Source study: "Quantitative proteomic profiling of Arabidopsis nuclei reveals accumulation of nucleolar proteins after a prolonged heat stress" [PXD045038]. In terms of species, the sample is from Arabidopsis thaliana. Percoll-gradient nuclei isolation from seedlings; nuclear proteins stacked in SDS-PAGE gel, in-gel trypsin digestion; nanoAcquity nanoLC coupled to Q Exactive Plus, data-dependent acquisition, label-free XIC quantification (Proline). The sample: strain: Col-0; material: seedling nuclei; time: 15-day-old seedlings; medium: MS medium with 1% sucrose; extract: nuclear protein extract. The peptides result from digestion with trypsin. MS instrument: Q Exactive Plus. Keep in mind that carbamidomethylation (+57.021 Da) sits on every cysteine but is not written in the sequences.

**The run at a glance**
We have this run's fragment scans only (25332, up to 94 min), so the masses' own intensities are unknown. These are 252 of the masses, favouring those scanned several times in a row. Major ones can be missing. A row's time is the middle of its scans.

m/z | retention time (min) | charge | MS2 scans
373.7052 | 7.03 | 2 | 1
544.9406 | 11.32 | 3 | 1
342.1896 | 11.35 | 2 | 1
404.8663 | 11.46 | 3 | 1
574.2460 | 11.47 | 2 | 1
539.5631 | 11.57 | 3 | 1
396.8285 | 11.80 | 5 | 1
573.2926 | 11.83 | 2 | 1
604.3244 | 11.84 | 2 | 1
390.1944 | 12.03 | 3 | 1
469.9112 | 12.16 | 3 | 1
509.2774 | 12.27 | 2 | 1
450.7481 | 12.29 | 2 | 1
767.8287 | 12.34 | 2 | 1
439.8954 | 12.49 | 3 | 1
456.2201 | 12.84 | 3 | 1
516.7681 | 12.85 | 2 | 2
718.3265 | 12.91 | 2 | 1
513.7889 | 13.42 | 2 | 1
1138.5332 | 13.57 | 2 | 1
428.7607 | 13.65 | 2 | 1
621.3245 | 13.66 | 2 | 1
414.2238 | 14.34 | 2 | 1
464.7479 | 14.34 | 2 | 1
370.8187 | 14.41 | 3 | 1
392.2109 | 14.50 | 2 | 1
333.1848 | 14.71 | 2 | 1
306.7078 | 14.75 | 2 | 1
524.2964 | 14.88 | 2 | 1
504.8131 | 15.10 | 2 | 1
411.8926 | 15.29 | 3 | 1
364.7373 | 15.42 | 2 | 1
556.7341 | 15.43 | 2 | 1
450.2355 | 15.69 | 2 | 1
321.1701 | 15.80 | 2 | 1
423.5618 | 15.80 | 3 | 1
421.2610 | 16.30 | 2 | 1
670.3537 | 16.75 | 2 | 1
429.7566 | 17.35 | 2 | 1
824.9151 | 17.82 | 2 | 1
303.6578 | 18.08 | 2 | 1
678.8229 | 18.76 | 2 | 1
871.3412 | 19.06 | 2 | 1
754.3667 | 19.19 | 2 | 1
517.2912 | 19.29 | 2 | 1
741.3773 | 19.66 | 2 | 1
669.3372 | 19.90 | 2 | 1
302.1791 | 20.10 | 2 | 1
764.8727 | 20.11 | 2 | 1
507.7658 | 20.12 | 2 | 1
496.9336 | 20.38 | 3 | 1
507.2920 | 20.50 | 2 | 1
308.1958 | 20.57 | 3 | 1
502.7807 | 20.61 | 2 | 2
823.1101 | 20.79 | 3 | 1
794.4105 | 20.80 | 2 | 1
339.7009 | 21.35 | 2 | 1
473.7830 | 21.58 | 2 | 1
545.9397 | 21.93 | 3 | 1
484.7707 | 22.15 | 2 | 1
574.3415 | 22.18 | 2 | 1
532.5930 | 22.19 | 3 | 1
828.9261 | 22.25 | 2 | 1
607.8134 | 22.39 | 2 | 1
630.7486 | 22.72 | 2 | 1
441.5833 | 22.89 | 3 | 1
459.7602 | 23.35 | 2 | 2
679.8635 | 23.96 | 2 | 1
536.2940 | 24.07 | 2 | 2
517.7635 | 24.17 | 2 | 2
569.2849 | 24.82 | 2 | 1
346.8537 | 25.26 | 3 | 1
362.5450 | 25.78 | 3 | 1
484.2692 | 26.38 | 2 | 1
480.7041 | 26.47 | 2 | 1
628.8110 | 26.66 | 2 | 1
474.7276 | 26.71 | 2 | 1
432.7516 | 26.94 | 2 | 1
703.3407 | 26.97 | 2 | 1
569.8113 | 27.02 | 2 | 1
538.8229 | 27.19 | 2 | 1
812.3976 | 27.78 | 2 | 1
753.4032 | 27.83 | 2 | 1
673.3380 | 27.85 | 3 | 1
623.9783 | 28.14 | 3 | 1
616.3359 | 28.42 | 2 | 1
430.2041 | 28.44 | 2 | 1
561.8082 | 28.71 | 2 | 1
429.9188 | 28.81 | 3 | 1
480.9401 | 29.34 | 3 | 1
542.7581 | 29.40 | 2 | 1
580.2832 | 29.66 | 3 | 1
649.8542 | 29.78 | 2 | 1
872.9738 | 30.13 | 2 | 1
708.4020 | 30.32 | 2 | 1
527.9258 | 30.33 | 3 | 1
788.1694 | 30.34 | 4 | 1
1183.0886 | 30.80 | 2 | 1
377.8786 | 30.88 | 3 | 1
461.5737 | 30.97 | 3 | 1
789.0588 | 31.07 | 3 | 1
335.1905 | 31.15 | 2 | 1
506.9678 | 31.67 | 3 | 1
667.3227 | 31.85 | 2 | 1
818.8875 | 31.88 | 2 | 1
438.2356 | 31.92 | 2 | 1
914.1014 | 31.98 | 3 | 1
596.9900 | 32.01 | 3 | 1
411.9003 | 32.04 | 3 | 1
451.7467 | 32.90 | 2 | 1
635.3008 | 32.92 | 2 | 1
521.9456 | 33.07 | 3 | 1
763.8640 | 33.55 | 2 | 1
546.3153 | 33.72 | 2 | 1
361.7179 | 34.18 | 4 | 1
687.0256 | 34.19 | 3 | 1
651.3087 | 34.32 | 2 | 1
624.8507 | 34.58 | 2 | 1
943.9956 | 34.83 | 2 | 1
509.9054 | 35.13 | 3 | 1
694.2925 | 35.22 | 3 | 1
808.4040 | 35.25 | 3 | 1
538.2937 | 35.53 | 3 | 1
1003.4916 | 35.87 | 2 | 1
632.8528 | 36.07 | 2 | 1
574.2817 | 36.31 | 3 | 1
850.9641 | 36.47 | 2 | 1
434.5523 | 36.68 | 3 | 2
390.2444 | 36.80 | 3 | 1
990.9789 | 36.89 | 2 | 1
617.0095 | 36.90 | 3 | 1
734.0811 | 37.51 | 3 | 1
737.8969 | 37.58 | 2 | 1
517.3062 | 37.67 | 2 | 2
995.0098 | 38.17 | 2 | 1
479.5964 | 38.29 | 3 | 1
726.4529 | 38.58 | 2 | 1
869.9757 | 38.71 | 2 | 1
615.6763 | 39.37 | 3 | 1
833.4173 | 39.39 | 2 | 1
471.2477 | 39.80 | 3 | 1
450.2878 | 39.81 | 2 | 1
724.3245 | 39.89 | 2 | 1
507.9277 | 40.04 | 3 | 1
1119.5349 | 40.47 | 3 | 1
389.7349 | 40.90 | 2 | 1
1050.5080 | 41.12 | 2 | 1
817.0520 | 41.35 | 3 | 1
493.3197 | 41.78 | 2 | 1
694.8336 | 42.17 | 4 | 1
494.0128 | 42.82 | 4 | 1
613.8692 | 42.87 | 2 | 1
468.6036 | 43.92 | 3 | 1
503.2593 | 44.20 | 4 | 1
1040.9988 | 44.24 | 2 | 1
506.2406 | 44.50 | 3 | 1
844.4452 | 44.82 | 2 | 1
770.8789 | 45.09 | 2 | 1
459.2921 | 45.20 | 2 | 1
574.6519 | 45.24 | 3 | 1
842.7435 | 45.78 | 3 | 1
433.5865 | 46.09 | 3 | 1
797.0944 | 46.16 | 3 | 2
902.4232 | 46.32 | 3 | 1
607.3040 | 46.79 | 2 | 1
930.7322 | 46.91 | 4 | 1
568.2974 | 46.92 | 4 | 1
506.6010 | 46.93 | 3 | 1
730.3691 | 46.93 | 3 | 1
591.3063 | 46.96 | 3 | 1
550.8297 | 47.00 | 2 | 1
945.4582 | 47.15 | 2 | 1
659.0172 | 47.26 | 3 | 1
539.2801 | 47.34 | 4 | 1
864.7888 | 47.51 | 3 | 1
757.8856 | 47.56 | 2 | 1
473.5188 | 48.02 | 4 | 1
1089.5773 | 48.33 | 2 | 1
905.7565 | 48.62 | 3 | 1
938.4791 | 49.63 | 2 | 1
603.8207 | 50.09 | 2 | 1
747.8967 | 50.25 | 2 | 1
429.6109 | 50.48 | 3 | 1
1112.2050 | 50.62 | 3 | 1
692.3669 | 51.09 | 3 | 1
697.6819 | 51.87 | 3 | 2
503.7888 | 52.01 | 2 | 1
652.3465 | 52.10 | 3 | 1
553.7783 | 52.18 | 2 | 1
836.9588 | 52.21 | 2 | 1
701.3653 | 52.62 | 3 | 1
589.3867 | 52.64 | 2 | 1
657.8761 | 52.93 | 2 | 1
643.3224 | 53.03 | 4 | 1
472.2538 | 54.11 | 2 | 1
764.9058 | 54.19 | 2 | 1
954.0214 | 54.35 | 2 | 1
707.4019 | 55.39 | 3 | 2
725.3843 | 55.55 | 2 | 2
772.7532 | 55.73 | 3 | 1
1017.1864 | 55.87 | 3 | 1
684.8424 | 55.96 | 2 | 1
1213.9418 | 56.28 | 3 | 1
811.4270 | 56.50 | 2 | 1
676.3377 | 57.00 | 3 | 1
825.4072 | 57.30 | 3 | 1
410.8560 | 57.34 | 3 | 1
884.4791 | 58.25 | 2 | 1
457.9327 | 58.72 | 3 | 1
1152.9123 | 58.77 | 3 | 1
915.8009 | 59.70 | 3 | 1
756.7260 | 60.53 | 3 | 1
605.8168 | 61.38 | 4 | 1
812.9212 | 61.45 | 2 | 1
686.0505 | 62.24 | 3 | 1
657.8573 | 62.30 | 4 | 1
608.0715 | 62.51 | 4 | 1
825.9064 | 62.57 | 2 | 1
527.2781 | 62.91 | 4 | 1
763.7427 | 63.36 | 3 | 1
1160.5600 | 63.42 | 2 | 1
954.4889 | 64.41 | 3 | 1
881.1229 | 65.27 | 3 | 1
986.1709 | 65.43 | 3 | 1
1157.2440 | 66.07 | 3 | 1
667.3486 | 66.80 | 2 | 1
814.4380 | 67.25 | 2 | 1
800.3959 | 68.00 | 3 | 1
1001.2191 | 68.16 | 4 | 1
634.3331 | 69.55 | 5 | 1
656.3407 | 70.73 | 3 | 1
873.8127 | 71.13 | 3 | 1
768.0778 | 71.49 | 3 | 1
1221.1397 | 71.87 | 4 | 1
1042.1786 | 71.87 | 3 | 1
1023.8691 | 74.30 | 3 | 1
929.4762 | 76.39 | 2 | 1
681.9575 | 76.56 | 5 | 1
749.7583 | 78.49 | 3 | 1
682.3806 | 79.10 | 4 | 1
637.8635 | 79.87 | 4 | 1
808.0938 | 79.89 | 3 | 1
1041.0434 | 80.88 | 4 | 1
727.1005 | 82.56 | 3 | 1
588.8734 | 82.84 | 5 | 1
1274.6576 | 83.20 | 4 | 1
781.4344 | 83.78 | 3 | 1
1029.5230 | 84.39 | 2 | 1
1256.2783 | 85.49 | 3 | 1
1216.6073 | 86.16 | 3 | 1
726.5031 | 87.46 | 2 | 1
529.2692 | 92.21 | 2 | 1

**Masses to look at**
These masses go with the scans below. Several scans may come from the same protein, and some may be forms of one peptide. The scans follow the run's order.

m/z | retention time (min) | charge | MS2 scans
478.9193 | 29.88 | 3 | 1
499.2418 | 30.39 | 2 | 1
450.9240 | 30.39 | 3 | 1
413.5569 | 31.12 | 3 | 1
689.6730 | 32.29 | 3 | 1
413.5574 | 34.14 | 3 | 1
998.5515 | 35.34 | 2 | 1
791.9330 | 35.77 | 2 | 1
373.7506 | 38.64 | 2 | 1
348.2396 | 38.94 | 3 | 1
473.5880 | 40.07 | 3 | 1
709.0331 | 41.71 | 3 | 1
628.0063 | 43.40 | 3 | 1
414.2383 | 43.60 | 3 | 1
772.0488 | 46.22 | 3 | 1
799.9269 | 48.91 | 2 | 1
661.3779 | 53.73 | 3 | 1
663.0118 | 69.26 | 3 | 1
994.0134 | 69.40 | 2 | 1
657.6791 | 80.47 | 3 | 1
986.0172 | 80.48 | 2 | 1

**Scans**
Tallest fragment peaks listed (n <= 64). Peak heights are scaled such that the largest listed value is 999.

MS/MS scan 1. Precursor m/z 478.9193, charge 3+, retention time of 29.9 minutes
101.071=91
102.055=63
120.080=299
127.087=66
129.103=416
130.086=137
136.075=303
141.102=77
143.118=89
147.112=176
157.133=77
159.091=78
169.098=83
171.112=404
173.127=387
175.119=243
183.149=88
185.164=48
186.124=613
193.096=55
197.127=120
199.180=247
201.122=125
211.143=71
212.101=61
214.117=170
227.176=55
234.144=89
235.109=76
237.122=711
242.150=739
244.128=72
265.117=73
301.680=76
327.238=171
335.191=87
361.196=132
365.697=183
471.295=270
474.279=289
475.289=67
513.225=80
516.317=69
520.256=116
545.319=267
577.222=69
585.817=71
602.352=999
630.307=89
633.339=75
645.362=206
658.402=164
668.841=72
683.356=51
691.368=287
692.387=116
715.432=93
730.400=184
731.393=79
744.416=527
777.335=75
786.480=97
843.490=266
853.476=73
Identified fragments: 175.119 -> y1; 361.196 -> y2; 474.279 -> y3; 545.319 -> y4; 658.402 -> y5; 201.122 -> b2; 630.307 -> b6; 777.335 -> b7; 214.117 -> b4-NH3^2; 173.127 -> a2; 102.055 -> immonium E; 159.091 -> immonium W
Rank 1: TVKDEGM[Oxidation]LALWR (confidence 0.99)
Probable co-eluting peptide: LGALPGLTSK, charge 2, m/z 478.79; its peaks: 147.112 -> y1; 171.112 -> b2; 234.144 -> y2; 242.150 -> b3; 335.191 -> y3; 602.352 -> y6; 715.432 -> y7; 843.490 -> y9

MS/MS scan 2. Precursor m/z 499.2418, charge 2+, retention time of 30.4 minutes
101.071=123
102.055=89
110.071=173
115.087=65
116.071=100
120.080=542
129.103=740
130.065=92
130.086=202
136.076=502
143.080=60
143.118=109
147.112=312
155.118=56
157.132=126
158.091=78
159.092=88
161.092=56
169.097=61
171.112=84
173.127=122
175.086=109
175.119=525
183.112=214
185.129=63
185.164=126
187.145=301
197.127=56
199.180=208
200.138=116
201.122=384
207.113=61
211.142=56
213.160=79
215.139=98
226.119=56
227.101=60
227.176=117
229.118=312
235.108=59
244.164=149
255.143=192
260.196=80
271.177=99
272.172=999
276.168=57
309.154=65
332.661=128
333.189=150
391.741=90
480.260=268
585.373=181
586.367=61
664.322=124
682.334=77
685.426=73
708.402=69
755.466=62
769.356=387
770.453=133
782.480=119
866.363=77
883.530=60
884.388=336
Identified fragments: 175.119 -> y1; 276.168 -> y2; 333.189 -> y3; 480.260 -> y4; 682.334 -> y5; 769.356 -> y6; 884.388 -> y7; 229.118 -> b2; 158.091 -> y1-NH3; 664.322 -> y5-H2O; 332.661 -> y5-H2O^2; 201.122 -> a2; 120.080 -> immonium F; 159.092 -> immonium W
Rank 1: IDSW[Oxidation]FGTR (confidence 0.90)

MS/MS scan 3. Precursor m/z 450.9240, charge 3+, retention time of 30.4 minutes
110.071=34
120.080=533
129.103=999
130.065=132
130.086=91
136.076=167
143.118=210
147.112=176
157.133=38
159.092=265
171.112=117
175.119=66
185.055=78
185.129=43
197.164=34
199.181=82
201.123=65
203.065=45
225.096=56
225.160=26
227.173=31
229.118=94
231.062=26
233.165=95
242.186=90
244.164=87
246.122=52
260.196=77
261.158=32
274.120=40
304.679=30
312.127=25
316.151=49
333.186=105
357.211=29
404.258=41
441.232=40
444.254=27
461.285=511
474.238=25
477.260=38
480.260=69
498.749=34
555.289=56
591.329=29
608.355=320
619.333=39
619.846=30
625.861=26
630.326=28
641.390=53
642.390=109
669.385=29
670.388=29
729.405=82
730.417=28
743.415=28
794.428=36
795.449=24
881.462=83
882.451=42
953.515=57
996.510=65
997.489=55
Identified fragments: 147.112 -> y1; 404.258 -> y3; 461.285 -> y4; 608.355 -> y5; 304.679 -> y5^2; 794.428 -> y6; 881.462 -> y7; 441.232 -> y7^2; 996.510 -> y8; 498.749 -> y8^2; 555.289 -> y9^2; 619.333 -> y10^2; 242.186 -> b2; 743.415 -> b6; 129.103 -> y1-H2O; 130.086 -> y1-NH3; 444.254 -> y4-NH3; 591.329 -> y5-NH3; 225.160 -> b2-NH3; 185.055 -> internal DS-H2O; 201.123 -> internal ID-CO; 203.065 -> internal DS; 229.118 -> internal ID; 246.122 -> internal SW-CO; 274.120 -> internal SW; 316.151 -> internal IDS; 357.211 -> internal KID; 120.080 -> immonium F; 159.092 -> immonium W
Rank 1: LKIDSWFGTRK (confidence 0.99)

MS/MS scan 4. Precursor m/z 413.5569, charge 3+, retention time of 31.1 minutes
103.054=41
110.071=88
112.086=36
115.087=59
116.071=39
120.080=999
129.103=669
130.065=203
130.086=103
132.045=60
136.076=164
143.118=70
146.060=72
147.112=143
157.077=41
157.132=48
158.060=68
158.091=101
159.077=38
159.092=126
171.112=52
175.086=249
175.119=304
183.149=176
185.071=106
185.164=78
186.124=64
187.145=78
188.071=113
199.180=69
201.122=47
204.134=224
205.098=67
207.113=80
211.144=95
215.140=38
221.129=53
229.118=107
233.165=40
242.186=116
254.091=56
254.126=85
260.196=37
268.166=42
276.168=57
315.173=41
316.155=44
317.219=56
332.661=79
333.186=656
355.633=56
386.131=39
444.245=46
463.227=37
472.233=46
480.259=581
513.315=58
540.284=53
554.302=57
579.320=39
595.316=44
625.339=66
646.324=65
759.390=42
Compared with scan 2, this peptide measures about 241.18 Da heavier. Shared peaks include scan 2's y1, y2, y3 and y4.
Identified fragments: 175.119 -> y1; 276.168 -> y2; 333.186 -> y3; 480.259 -> y4; 242.186 -> b2; 759.390 -> b6; 158.091 -> y1-NH3; 315.173 -> y3-H2O; 463.227 -> y4-NH3; 332.661 -> y5-H2O^2; 159.077 -> internal GT; 201.122 -> internal ID-CO; 205.098 -> internal FG; 229.118 -> internal ID; 444.245 -> internal KIDS; 112.086 -> immonium R-NH3; 120.080 -> immonium F; 159.092 -> immonium W
Rank 1: LKIDSW[Oxidation]FGTR (confidence 0.65); alternatively something unlisted (confidence 0.35)

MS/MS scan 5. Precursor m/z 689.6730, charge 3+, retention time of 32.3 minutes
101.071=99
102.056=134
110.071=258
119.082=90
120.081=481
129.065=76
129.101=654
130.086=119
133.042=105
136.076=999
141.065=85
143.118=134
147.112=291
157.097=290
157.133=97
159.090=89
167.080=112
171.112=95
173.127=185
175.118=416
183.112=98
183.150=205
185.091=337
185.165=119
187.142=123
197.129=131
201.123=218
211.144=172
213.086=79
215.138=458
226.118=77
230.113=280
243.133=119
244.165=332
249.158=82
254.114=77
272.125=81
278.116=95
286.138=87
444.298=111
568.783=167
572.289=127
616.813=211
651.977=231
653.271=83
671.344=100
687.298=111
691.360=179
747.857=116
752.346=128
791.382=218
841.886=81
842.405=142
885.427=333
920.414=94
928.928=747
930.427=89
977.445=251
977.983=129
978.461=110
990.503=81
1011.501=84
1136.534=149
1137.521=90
Identified fragments: 175.118 -> y1; 444.298 -> y3; 616.813 -> y10^2; 747.857 -> y12^2; 791.382 -> y13^2; 841.886 -> y14^2; 885.427 -> y15^2; 928.928 -> y16^2; 977.445 -> y17^2; 211.144 -> b2; 920.414 -> y16-NH3^2; 183.150 -> a2; 102.056 -> immonium E; 120.081 -> immonium F
Rank 1: IPSSTSFDNLETESDRLR (confidence 0.90)

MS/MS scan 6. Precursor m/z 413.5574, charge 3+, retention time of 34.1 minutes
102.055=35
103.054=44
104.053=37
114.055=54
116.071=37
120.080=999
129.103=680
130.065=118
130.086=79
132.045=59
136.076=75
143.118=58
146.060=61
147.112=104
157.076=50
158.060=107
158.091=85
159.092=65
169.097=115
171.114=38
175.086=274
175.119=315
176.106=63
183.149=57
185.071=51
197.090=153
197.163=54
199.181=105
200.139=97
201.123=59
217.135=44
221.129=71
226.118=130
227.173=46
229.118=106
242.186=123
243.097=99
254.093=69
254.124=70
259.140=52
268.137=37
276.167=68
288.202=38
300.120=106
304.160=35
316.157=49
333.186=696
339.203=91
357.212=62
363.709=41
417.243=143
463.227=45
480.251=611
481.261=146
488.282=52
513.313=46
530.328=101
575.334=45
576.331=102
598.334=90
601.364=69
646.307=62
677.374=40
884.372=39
Against scan 2, this peptide measures about 241.18 Da heavier. The peaks in common include that scan's y1, y2, y3, y4 and y7.
Identified fragments: 175.119 -> y1; 276.167 -> y2; 333.186 -> y3; 480.251 -> y4; 884.372 -> y7; 242.186 -> b2; 158.091 -> y1-NH3; 259.140 -> y2-NH3; 316.157 -> y3-NH3; 463.227 -> y4-NH3; 201.123 -> internal ID-CO; 229.118 -> internal ID; 357.212 -> internal KID; 120.080 -> immonium F; 159.092 -> immonium W
Rank 1: LKIDSW[Oxidation]FGTR (confidence 0.70); alternatively something unlisted (confidence 0.30)

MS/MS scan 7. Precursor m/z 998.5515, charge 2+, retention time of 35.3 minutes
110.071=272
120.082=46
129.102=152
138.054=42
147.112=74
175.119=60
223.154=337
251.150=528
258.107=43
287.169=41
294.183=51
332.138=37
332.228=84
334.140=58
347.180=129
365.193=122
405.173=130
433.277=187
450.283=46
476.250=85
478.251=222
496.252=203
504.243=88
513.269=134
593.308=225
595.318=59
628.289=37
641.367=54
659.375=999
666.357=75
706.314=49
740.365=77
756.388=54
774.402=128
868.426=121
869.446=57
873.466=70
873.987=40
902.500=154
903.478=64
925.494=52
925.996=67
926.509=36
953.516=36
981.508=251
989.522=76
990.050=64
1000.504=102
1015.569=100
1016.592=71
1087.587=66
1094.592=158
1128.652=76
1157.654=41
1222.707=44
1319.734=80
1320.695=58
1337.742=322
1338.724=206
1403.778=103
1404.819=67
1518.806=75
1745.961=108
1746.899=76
Identified fragments: 147.112 -> y1; 332.228 -> y3; 433.277 -> y4; 659.375 -> y6; 774.402 -> y7; 902.500 -> y8; 1015.569 -> y9; 1128.652 -> y10; 1403.778 -> y12; 1518.806 -> y13; 1745.961 -> y15; 873.466 -> y15^2; 251.150 -> b2; 365.193 -> b3; 593.308 -> b5; 740.365 -> b6; 868.426 -> b7; 981.508 -> b8; 1094.592 -> b9; 1222.707 -> b10; 1337.742 -> b11; 925.494 -> b16^2; 129.102 -> y1-H2O; 641.367 -> y6-H2O; 756.388 -> y7-H2O; 347.180 -> b3-H2O; 1319.734 -> b11-H2O; 1320.695 -> b11-NH3; 223.154 -> a2; 953.516 -> a8; 990.050 -> prec-NH3^2; 287.169 -> internal TGK; 504.243 -> internal LDFQ; 513.269 -> internal PETGK; 110.071 -> immonium H; 120.082 -> immonium F; 925.996 -> b16^2 iso1
Rank 1: HLNLDFQLIKDPETGKK (confidence 0.99)

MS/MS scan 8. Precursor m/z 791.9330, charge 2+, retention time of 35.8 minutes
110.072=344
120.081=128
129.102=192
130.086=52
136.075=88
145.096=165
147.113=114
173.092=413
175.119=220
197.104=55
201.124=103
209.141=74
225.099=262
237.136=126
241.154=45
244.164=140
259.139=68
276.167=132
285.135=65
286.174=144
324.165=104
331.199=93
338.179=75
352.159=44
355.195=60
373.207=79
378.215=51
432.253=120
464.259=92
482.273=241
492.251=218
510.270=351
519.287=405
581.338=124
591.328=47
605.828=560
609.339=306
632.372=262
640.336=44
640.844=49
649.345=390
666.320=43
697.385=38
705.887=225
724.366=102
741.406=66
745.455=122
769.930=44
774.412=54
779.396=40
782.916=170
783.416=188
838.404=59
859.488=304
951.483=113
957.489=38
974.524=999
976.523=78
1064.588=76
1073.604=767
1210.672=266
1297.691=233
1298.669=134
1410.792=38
Identified fragments: 175.119 -> y1; 276.167 -> y2; 432.253 -> y4; 519.287 -> y5; 632.372 -> y6; 745.455 -> y7; 859.488 -> y8; 974.524 -> y9; 1073.604 -> y10; 605.828 -> y11^2; 1297.691 -> y12; 649.345 -> y12^2; 705.887 -> y13^2; 741.406 -> y14^2; 173.092 -> b2; 286.174 -> b3; 373.207 -> b4; 510.270 -> b5; 609.339 -> b6; 724.366 -> b7; 838.404 -> b8; 951.483 -> b9; 1064.588 -> b10; 259.139 -> y2-NH3; 957.489 -> y9-NH3; 640.336 -> y12-H2O^2; 697.385 -> y13-NH3^2; 355.195 -> b4-H2O; 492.251 -> b5-H2O; 591.328 -> b6-H2O; 145.096 -> a2; 482.273 -> a5; 581.338 -> a6; 782.916 -> prec-H2O^2; 783.416 -> prec-NH3^2; 197.104 -> internal SH-CO; 201.124 -> internal LS; 209.141 -> internal HV-CO; 225.099 -> internal SH; 237.136 -> internal HV; 324.165 -> internal SHV; 338.179 -> internal LSH; 352.159 -> internal HVD; 110.072 -> immonium H
Rank 1: TALSHVDNLISGVTR (confidence 0.99)

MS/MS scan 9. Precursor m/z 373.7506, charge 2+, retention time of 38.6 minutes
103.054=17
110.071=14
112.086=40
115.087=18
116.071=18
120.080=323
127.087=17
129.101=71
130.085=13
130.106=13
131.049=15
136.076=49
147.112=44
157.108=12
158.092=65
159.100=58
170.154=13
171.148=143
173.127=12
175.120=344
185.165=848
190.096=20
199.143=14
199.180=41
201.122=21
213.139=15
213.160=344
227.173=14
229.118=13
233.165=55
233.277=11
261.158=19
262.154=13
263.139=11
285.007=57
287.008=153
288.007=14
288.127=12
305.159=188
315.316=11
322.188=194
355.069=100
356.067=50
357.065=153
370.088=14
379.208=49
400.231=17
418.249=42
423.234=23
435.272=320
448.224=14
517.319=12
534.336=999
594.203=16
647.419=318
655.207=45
Identified fragments: none made
Rank 1: unidentified

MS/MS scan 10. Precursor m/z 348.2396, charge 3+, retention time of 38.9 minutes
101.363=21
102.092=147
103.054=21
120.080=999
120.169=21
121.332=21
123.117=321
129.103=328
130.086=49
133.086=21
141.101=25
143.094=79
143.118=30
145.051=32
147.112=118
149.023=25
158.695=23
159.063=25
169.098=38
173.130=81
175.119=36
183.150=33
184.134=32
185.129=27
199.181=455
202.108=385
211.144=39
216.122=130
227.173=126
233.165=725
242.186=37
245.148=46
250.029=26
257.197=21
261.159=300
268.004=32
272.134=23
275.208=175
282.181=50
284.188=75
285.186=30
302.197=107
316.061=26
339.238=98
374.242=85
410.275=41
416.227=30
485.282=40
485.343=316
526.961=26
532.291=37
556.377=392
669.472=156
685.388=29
Identified fragments: 147.112 -> y1; 275.208 -> y2; 485.343 -> y4; 556.377 -> y5; 669.472 -> y6; 227.173 -> b2; 374.242 -> b3; 129.103 -> y1-H2O; 130.086 -> y1-NH3; 257.197 -> y2-H2O; 199.181 -> a2; 141.101 -> internal AP-CO; 169.098 -> internal AP; 183.150 -> internal PL-CO; 185.129 -> internal IA; 211.144 -> internal PL; 233.165 -> internal LF-CO; 242.186 -> internal LK; 261.159 -> internal LF; 282.181 -> internal IAP; 339.238 -> internal PLK; 410.275 -> internal APLK; 120.080 -> immonium F
Rank 1: LLFIAPLKK (confidence 0.99)

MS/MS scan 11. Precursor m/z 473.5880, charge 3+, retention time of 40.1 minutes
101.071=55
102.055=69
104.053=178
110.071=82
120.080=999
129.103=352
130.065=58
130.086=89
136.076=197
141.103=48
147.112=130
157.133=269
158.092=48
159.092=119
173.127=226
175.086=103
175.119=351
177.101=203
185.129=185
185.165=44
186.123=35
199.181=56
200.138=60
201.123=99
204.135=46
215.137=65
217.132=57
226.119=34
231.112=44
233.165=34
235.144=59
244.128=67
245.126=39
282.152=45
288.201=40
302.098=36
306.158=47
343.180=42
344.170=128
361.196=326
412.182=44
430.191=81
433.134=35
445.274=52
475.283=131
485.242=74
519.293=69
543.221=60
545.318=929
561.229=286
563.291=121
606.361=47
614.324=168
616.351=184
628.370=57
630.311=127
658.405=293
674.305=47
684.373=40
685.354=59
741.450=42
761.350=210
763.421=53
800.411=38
Relative to scan 1, the neutral mass is about 15.99 Da lighter. The peaks in common include scan 1's b2, b6, y1, y2, y4 and y5. Shifted by that mass: that scan's b7 to 761.350.
Identified fragments: 175.119 -> y1; 361.196 -> y2; 545.318 -> y4; 658.405 -> y5; 201.123 -> b2; 630.311 -> b6; 761.350 -> b7; 158.092 -> y1-NH3; 344.170 -> y2-NH3; 173.127 -> a2; 302.098 -> internal DEG; 430.191 -> internal KDEG; 102.055 -> immonium E; 104.053 -> immonium M; 159.092 -> immonium W
Rank 1: TVKDEGMLALWR (confidence 0.99)

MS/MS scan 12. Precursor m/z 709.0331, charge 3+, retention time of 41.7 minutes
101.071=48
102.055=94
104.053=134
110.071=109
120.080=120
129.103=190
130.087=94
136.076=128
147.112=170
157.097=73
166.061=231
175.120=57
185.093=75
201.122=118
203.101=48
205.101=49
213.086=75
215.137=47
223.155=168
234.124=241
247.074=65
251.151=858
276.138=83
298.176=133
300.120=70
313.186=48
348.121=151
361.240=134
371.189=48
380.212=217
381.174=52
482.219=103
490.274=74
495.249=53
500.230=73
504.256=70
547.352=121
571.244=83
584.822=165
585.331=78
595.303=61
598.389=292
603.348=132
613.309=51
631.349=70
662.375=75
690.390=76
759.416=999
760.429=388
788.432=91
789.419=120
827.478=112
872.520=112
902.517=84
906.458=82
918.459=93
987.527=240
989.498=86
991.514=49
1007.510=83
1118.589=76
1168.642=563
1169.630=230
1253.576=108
Identified fragments: 147.112 -> y1; 361.240 -> y3; 547.352 -> y5; 662.375 -> y6; 759.416 -> y7; 380.212 -> y7^2; 872.520 -> y8; 987.527 -> y9; 1118.589 -> y10; 276.138 -> b2; 490.274 -> b4; 603.348 -> b5; 690.390 -> b6; 906.458 -> b8; 1007.510 -> b9; 504.256 -> b9^2; 1253.576 -> b11; 129.103 -> y1-H2O; 130.087 -> y1-NH3; 313.186 -> b3-CH4SO; 989.498 -> b9-H2O; 495.249 -> b9-H2O^2; 300.120 -> internal PDS; 348.121 -> internal TMD; 102.055 -> immonium E; 104.053 -> immonium M
Rank 1: M[Oxidation]KTILSSETMDIPDSVTIK (confidence 0.99)

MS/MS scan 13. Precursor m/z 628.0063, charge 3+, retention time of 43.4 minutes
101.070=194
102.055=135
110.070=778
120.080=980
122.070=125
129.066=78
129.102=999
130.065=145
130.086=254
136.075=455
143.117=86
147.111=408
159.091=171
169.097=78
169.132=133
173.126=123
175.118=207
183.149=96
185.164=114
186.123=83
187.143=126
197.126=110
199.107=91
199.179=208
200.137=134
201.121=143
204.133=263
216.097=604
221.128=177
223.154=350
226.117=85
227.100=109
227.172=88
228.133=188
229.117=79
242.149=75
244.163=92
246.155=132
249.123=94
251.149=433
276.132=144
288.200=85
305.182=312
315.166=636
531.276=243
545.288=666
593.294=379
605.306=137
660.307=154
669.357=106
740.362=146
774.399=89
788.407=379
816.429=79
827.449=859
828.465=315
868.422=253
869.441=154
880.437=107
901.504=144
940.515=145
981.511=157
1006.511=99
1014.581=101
Compared with scan 7, this peptide measures about 114.09 Da lighter. Recurring here: scan 7's b2, b5, b6, b7, b8 and y1. Shifted by that mass, divided by the ion's charge: that scan's y6 to 545.288 (y5 here), y7 to 660.307 (y6 here), y8 to 788.407 (y7 here), y10 to 1014.581 (y9 here), y15^2 to 816.429 (y14^2 here).
Identified fragments: 147.111 -> y1; 204.133 -> y2; 305.182 -> y3; 545.288 -> y5; 660.307 -> y6; 788.407 -> y7; 901.504 -> y8; 1014.581 -> y9; 816.429 -> y14^2; 251.149 -> b2; 593.294 -> b5; 740.362 -> b6; 868.422 -> b7; 981.511 -> b8; 669.357 -> b11^2; 129.102 -> y1-H2O; 130.086 -> y1-NH3; 186.123 -> y2-H2O; 223.154 -> a2; 199.179 -> internal LI-CO; 200.137 -> internal LN-CO; 201.121 -> internal LD-CO; 227.172 -> internal LI; 228.133 -> internal LN; 229.117 -> internal LD; 242.149 -> internal QL; 276.132 -> internal FQ; 101.070 -> immonium Q; 110.070 -> immonium H; 120.080 -> immonium F
Rank 1: HLNLDFQLIKDPE[Methyl]TGK (confidence 0.85); alternatively something unlisted (confidence 0.15)

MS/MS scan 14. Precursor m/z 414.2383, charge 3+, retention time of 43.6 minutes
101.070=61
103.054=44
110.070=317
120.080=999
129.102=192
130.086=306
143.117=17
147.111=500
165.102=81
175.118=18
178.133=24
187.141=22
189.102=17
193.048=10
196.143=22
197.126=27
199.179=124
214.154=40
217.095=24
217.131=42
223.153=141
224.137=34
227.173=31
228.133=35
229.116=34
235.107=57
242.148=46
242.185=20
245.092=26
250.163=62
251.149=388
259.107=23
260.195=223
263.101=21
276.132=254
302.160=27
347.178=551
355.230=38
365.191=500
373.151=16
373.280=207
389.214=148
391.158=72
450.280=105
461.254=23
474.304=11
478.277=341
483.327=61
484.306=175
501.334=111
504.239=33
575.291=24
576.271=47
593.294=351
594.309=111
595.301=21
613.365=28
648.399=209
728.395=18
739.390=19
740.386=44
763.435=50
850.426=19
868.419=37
Compared with scan 7, this peptide measures about 755.40 Da lighter. The peaks in common include scan 7's b2, b3, b5, b7 and y1.
Identified fragments: 147.111 -> y1; 260.195 -> y2; 373.280 -> y3; 187.141 -> y3^2; 501.334 -> y4; 648.399 -> y5; 763.435 -> y6; 251.149 -> b2; 365.191 -> b3; 478.277 -> b4; 593.294 -> b5; 740.386 -> b6; 868.419 -> b7; 129.102 -> y1-H2O; 130.086 -> y1-NH3; 242.185 -> y2-H2O; 483.327 -> y4-H2O; 484.306 -> y4-NH3; 347.178 -> b3-H2O; 461.254 -> b4-NH3; 575.291 -> b5-H2O; 576.271 -> b5-NH3; 850.426 -> b7-H2O; 223.153 -> a2; 450.280 -> a4; 199.179 -> internal LI-CO; 214.154 -> internal QL-CO; 227.173 -> internal LI; 228.133 -> internal LN; 229.116 -> internal LD; 235.107 -> internal DF-CO; 242.148 -> internal QL; 263.101 -> internal DF; 276.132 -> internal FQ; 355.230 -> internal QLI; 389.214 -> internal FQL; 391.158 -> internal DFQ; 504.239 -> internal LDFQ; 101.070 -> immonium Q; 110.070 -> immonium H; 120.080 -> immonium F
Rank 1: HLNLDFQLIK (confidence 0.99)

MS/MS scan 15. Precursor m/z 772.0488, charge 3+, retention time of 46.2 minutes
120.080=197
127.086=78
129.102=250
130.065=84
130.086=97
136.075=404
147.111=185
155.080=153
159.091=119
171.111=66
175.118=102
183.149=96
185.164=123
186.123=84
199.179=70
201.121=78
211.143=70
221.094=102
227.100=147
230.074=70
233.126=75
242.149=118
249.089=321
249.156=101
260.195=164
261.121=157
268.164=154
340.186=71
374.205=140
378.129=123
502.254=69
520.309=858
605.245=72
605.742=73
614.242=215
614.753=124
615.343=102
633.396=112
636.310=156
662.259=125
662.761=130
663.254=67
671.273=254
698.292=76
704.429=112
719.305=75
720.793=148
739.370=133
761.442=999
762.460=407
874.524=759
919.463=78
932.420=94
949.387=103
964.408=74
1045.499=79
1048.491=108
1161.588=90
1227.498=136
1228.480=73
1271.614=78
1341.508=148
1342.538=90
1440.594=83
Identified fragments: 147.111 -> y1; 260.195 -> y2; 520.309 -> y4; 633.396 -> y5; 704.429 -> y6; 761.442 -> y7; 874.524 -> y8; 919.463 -> y16^2; 249.089 -> b2; 378.129 -> b3; 949.387 -> b8; 1227.498 -> b10; 614.242 -> b10^2; 1341.508 -> b11; 671.273 -> b11^2; 1440.594 -> b12; 720.793 -> b12^2; 129.102 -> y1-H2O; 130.086 -> y1-NH3; 605.245 -> b10-H2O^2; 605.742 -> b10-NH3^2; 662.259 -> b11-H2O^2; 662.761 -> b11-NH3^2; 221.094 -> a2; 171.111 -> internal IG; 183.149 -> internal LP-CO; 211.143 -> internal LP; 230.074 -> internal DN; 233.126 -> internal PY-CO; 242.149 -> internal IGA; 261.121 -> internal PY; 374.205 -> internal LPY; 136.075 -> immonium Y
Rank 1: M[Oxidation]TEVNRSDYDNVIGALPYLK (confidence 0.99)

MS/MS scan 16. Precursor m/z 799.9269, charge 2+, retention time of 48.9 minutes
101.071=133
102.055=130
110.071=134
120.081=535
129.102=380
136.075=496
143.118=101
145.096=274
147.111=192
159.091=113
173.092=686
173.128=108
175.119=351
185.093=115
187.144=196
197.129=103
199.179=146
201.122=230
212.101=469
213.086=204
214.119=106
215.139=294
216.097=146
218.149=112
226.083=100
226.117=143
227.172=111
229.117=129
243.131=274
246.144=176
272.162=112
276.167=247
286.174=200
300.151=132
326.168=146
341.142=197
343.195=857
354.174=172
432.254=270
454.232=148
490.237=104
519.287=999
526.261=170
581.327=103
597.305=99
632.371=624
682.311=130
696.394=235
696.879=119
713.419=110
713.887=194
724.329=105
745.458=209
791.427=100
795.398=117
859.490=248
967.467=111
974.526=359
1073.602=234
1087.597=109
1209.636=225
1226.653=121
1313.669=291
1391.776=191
Compared with scan 8, the neutral mass is about 15.99 Da heavier. Shared peaks include scan 8's y2, y4, y5, y6, y7, y8, y9 and y10. Moved by the same mass, divided by the ion's charge: scan 8's b5 to 526.261, b9 to 967.467, y12 to 1313.669, y13^2 to 713.887.
Identified fragments: 175.119 -> y1; 276.167 -> y2; 432.254 -> y4; 519.287 -> y5; 632.371 -> y6; 745.458 -> y7; 859.490 -> y8; 974.526 -> y9; 1073.602 -> y10; 1226.653 -> y11; 1313.669 -> y12; 713.887 -> y13^2; 173.092 -> b2; 286.174 -> b3; 526.261 -> b5; 967.467 -> b9; 1209.636 -> y11-NH3; 145.096 -> a2; 791.427 -> prec-NH3^2; 173.128 -> internal LS-CO; 201.122 -> internal LS; 272.162 -> internal ALS; 354.174 -> internal LSH[Oxidation]; 110.071 -> immonium H
Rank 1: TALSH[Oxidation]VDNLISGVTR (confidence 0.90)

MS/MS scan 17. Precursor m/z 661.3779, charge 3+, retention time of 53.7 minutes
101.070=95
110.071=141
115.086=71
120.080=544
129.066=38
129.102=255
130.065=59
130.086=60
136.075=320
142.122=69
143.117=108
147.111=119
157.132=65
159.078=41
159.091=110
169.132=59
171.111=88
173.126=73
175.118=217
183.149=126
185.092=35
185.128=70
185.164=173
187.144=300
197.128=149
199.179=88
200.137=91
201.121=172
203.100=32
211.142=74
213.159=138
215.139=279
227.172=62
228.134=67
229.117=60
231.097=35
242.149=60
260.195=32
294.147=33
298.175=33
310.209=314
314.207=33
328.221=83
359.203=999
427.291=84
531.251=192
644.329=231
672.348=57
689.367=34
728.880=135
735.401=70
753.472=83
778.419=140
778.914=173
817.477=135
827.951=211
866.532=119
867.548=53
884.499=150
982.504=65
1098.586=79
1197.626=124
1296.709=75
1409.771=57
Identified fragments: 175.118 -> y1; 359.203 -> y3; 531.251 -> y5; 644.329 -> y6; 672.348 -> y12^2; 728.880 -> y13^2; 778.419 -> y14^2; 827.951 -> y15^2; 884.499 -> y16^2; 215.139 -> b2; 328.221 -> b3; 427.291 -> b4; 197.128 -> b2-H2O; 310.209 -> b3-H2O; 187.144 -> a2; 143.117 -> internal LG-CO; 171.111 -> internal LG; 173.126 -> internal IS-CO; 185.092 -> internal PS; 185.164 -> internal IV-CO; 199.179 -> internal LL-CO; 201.121 -> internal IS; 213.159 -> internal IV; 227.172 -> internal LL; 229.117 -> internal DL; 314.207 -> internal TIV; 778.914 -> y14^2 iso1
Rank 1: LTIVVISDRDLLLGDPSR (confidence 0.99)

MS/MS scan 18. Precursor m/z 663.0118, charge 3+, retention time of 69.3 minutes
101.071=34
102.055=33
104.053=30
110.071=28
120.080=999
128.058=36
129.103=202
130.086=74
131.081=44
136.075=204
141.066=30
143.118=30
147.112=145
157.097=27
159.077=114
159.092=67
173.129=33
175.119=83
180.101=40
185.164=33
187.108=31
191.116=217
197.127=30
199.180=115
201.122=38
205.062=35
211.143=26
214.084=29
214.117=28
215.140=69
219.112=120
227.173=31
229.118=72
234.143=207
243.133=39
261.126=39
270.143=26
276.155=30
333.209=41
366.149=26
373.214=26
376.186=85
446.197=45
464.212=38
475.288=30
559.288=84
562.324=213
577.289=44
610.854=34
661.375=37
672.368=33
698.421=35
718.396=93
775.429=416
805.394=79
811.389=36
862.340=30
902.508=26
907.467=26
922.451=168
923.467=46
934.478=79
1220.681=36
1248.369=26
Identified fragments: 147.112 -> y1; 234.143 -> y2; 333.209 -> y3; 475.288 -> y5; 562.324 -> y6; 661.375 -> y7; 718.396 -> y8; 775.429 -> y9; 922.451 -> y10; 159.077 -> b2; 464.212 -> b5; 577.289 -> b6; 805.394 -> b8; 129.103 -> y1-H2O; 130.086 -> y1-NH3; 141.066 -> b2-H2O; 446.197 -> b5-H2O; 559.288 -> b6-H2O; 672.368 -> b7-H2O; 934.478 -> b9-H2O; 131.081 -> a2; 157.097 -> internal GV; 187.108 -> internal VS; 199.180 -> internal LI-CO; 201.122 -> internal ID-CO; 205.062 -> internal M[Oxidation]G; 214.117 -> internal GGV; 227.173 -> internal LI; 229.118 -> internal ID; 261.126 -> internal LM[Oxidation]; 376.186 -> internal IDF; 104.053 -> immonium M; 120.080 -> immonium F
Rank 1: TGTGFLIDFLM[Oxidation]GGVSAAVSK (confidence 0.99)

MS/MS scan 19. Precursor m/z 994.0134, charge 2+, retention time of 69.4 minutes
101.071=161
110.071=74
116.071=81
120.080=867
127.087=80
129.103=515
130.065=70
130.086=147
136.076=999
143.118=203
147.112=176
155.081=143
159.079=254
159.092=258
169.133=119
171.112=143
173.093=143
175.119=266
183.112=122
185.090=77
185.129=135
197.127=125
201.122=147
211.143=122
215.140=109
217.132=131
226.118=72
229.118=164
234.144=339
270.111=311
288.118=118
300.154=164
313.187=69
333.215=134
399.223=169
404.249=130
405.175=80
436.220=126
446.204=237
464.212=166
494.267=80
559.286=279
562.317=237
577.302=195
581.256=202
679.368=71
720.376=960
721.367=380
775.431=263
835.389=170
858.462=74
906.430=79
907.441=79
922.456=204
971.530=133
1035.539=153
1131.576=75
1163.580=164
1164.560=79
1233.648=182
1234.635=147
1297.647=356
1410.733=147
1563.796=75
Same neutral mass as scan 18, at another charge and at about the same time. The peaks in common include that scan's b5, b6, y1, y2, y3, y6, y9 and y10.
Identified fragments: 147.112 -> y1; 234.144 -> y2; 333.215 -> y3; 404.249 -> y4; 562.317 -> y6; 775.431 -> y9; 922.456 -> y10; 1035.539 -> y11; 1297.647 -> y13; 1410.733 -> y14; 159.079 -> b2; 464.212 -> b5; 577.302 -> b6; 129.103 -> y1-H2O; 130.086 -> y1-NH3; 858.462 -> y10-CH4SO; 1233.648 -> y13-CH4SO; 446.204 -> b5-H2O; 559.286 -> b6-H2O; 436.220 -> a5; 120.080 -> immonium F
Rank 1: TGTGFLIDFLM[Oxidation]GGVSAAVSK (confidence 0.99)

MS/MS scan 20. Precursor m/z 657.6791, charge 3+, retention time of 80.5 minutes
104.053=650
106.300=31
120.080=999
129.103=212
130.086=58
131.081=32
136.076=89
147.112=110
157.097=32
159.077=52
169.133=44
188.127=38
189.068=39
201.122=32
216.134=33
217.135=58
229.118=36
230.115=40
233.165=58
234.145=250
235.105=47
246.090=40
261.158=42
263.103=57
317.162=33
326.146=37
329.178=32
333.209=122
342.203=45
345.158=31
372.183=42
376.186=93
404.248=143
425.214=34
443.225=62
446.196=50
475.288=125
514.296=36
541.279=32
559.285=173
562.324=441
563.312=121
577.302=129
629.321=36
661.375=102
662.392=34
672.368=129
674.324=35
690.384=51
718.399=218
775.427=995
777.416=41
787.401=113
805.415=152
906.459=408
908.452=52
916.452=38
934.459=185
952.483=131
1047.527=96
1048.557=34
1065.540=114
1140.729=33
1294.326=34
Against scan 19, this peptide measures about 16.00 Da lighter. The peaks in common include scan 19's b2, b6, y1, y2, y3, y4, y6 and y9. Moved by the same mass: that scan's y10 to 906.459.
Identified fragments: 147.112 -> y1; 234.145 -> y2; 333.209 -> y3; 404.248 -> y4; 475.288 -> y5; 562.324 -> y6; 718.399 -> y8; 775.427 -> y9; 906.459 -> y10; 159.077 -> b2; 577.302 -> b6; 690.384 -> b7; 805.415 -> b8; 952.483 -> b9; 1065.540 -> b10; 129.103 -> y1-H2O; 130.086 -> y1-NH3; 216.134 -> y2-H2O; 446.196 -> b5-H2O; 559.285 -> b6-H2O; 672.368 -> b7-H2O; 787.401 -> b8-H2O; 934.459 -> b9-H2O; 131.081 -> a2; 777.416 -> a8; 157.097 -> internal GV; 189.068 -> internal MG; 201.122 -> internal ID-CO; 229.118 -> internal ID; 230.115 -> internal SAA; 233.165 -> internal FL-CO; 235.105 -> internal DF-CO; 246.090 -> internal MGG; 261.158 -> internal FL; 263.103 -> internal DF; 342.203 -> internal LID; 345.158 -> internal MGGV; 376.186 -> internal IDF; 104.053 -> immonium M; 120.080 -> immonium F
Rank 1: TGTGFLIDFLMGGVSAAVSK (confidence 0.99)

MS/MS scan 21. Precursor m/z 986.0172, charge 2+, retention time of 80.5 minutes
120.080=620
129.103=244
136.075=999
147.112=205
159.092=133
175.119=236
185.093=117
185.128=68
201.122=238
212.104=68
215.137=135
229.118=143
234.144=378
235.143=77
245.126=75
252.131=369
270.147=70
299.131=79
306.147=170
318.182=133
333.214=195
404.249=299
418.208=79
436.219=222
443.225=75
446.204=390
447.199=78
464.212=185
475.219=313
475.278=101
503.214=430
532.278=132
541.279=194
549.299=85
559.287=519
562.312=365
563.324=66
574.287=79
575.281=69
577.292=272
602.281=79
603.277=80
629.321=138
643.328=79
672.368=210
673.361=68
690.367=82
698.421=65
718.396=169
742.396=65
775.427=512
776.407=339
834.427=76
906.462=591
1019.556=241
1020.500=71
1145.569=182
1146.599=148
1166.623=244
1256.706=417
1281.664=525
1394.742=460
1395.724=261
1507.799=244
The same neutral mass as scan 20, in a different charge state and at about the same time. Recurring here: scan 20's y2, y3, y4, y5, y6, y8, y9 and y10.
Identified fragments: 147.112 -> y1; 234.144 -> y2; 333.214 -> y3; 404.249 -> y4; 475.278 -> y5; 562.312 -> y6; 718.396 -> y8; 775.427 -> y9; 906.462 -> y10; 1019.556 -> y11; 1166.623 -> y12; 1281.664 -> y13; 1394.742 -> y14; 1507.799 -> y15; 464.212 -> b5; 577.292 -> b6; 690.367 -> b7; 129.103 -> y1-H2O; 299.131 -> b4-H2O; 446.204 -> b5-H2O; 559.287 -> b6-H2O; 672.368 -> b7-H2O; 436.219 -> a5; 549.299 -> a6; 201.122 -> internal ID-CO; 229.118 -> internal ID; 318.182 -> internal GFL; 120.080 -> immonium F
Rank 1: TGTGFLIDFLMGGVSAAVSK (confidence 0.99)

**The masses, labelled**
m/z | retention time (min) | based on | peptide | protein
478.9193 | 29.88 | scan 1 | TVKDEGM[Oxidation]LALWR | AAC3
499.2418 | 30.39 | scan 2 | IDSW[Oxidation]FGTR | RPL9B
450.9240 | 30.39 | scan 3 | LKIDSWFGTRK | RPL9B
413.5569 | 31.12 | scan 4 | LKIDSW[Oxidation]FGTR (uncertain) | RPL9B, if the peptide is right
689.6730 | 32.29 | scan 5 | IPSSTSFDNLETESDRLR | DPE1
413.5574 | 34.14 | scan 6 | LKIDSW[Oxidation]FGTR (uncertain) | RPL9B, if the peptide is right
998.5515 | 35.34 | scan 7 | HLNLDFQLIKDPETGKK | RPL9B
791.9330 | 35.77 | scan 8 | TALSHVDNLISGVTR | RPL9B
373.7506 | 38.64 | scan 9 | no label | -
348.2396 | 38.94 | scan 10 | LLFIAPLKK | At5g02940
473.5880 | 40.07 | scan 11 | TVKDEGMLALWR | AAC3
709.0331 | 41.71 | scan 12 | M[Oxidation]KTILSSETMDIPDSVTIK | RPL9B
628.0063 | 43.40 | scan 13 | HLNLDFQLIKDPE[Methyl]TGK | RPL9B
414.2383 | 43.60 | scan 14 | HLNLDFQLIK | RPL9B (or a close relative)
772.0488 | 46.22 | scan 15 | M[Oxidation]TEVNRSDYDNVIGALPYLK | RPL35
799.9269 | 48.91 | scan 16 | TALSH[Oxidation]VDNLISGVTR | RPL9B
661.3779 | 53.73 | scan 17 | LTIVVISDRDLLLGDPSR | At5g02940
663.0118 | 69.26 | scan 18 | TGTGFLIDFLM[Oxidation]GGVSAAVSK | AAC3
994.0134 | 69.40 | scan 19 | TGTGFLIDFLM[Oxidation]GGVSAAVSK | AAC3
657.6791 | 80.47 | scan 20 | TGTGFLIDFLMGGVSAAVSK | AAC3
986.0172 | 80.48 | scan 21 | TGTGFLIDFLMGGVSAAVSK | AAC3

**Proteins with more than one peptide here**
- Scans 1, 11, 18, 19, 20 and 21: 2 peptides of ADP,ATP carrier protein 3, mitochondrial (AAC3, O49447). These scans cover residues 75-94 and 133-144 of its 379 residues.
- Scans 2, 3, 7, 8, 12, 13, 14 and 16: 7 peptides of Large ribosomal subunit protein uL6z/uL6y (RPL9B, P49209). These scans cover residues 1-19, 40-56, 58-68 and 75-89 of its 194 residues. 1 of the peptides could also come from a close relative. Scans 4 and 6 may belong here too.
- Scans 10 and 17: 2 peptides of Putative ion channel POLLUX-like 1 (At5g02940, Q8VZM7). These scans cover residues 488-496 and 640-657 of its 813 residues.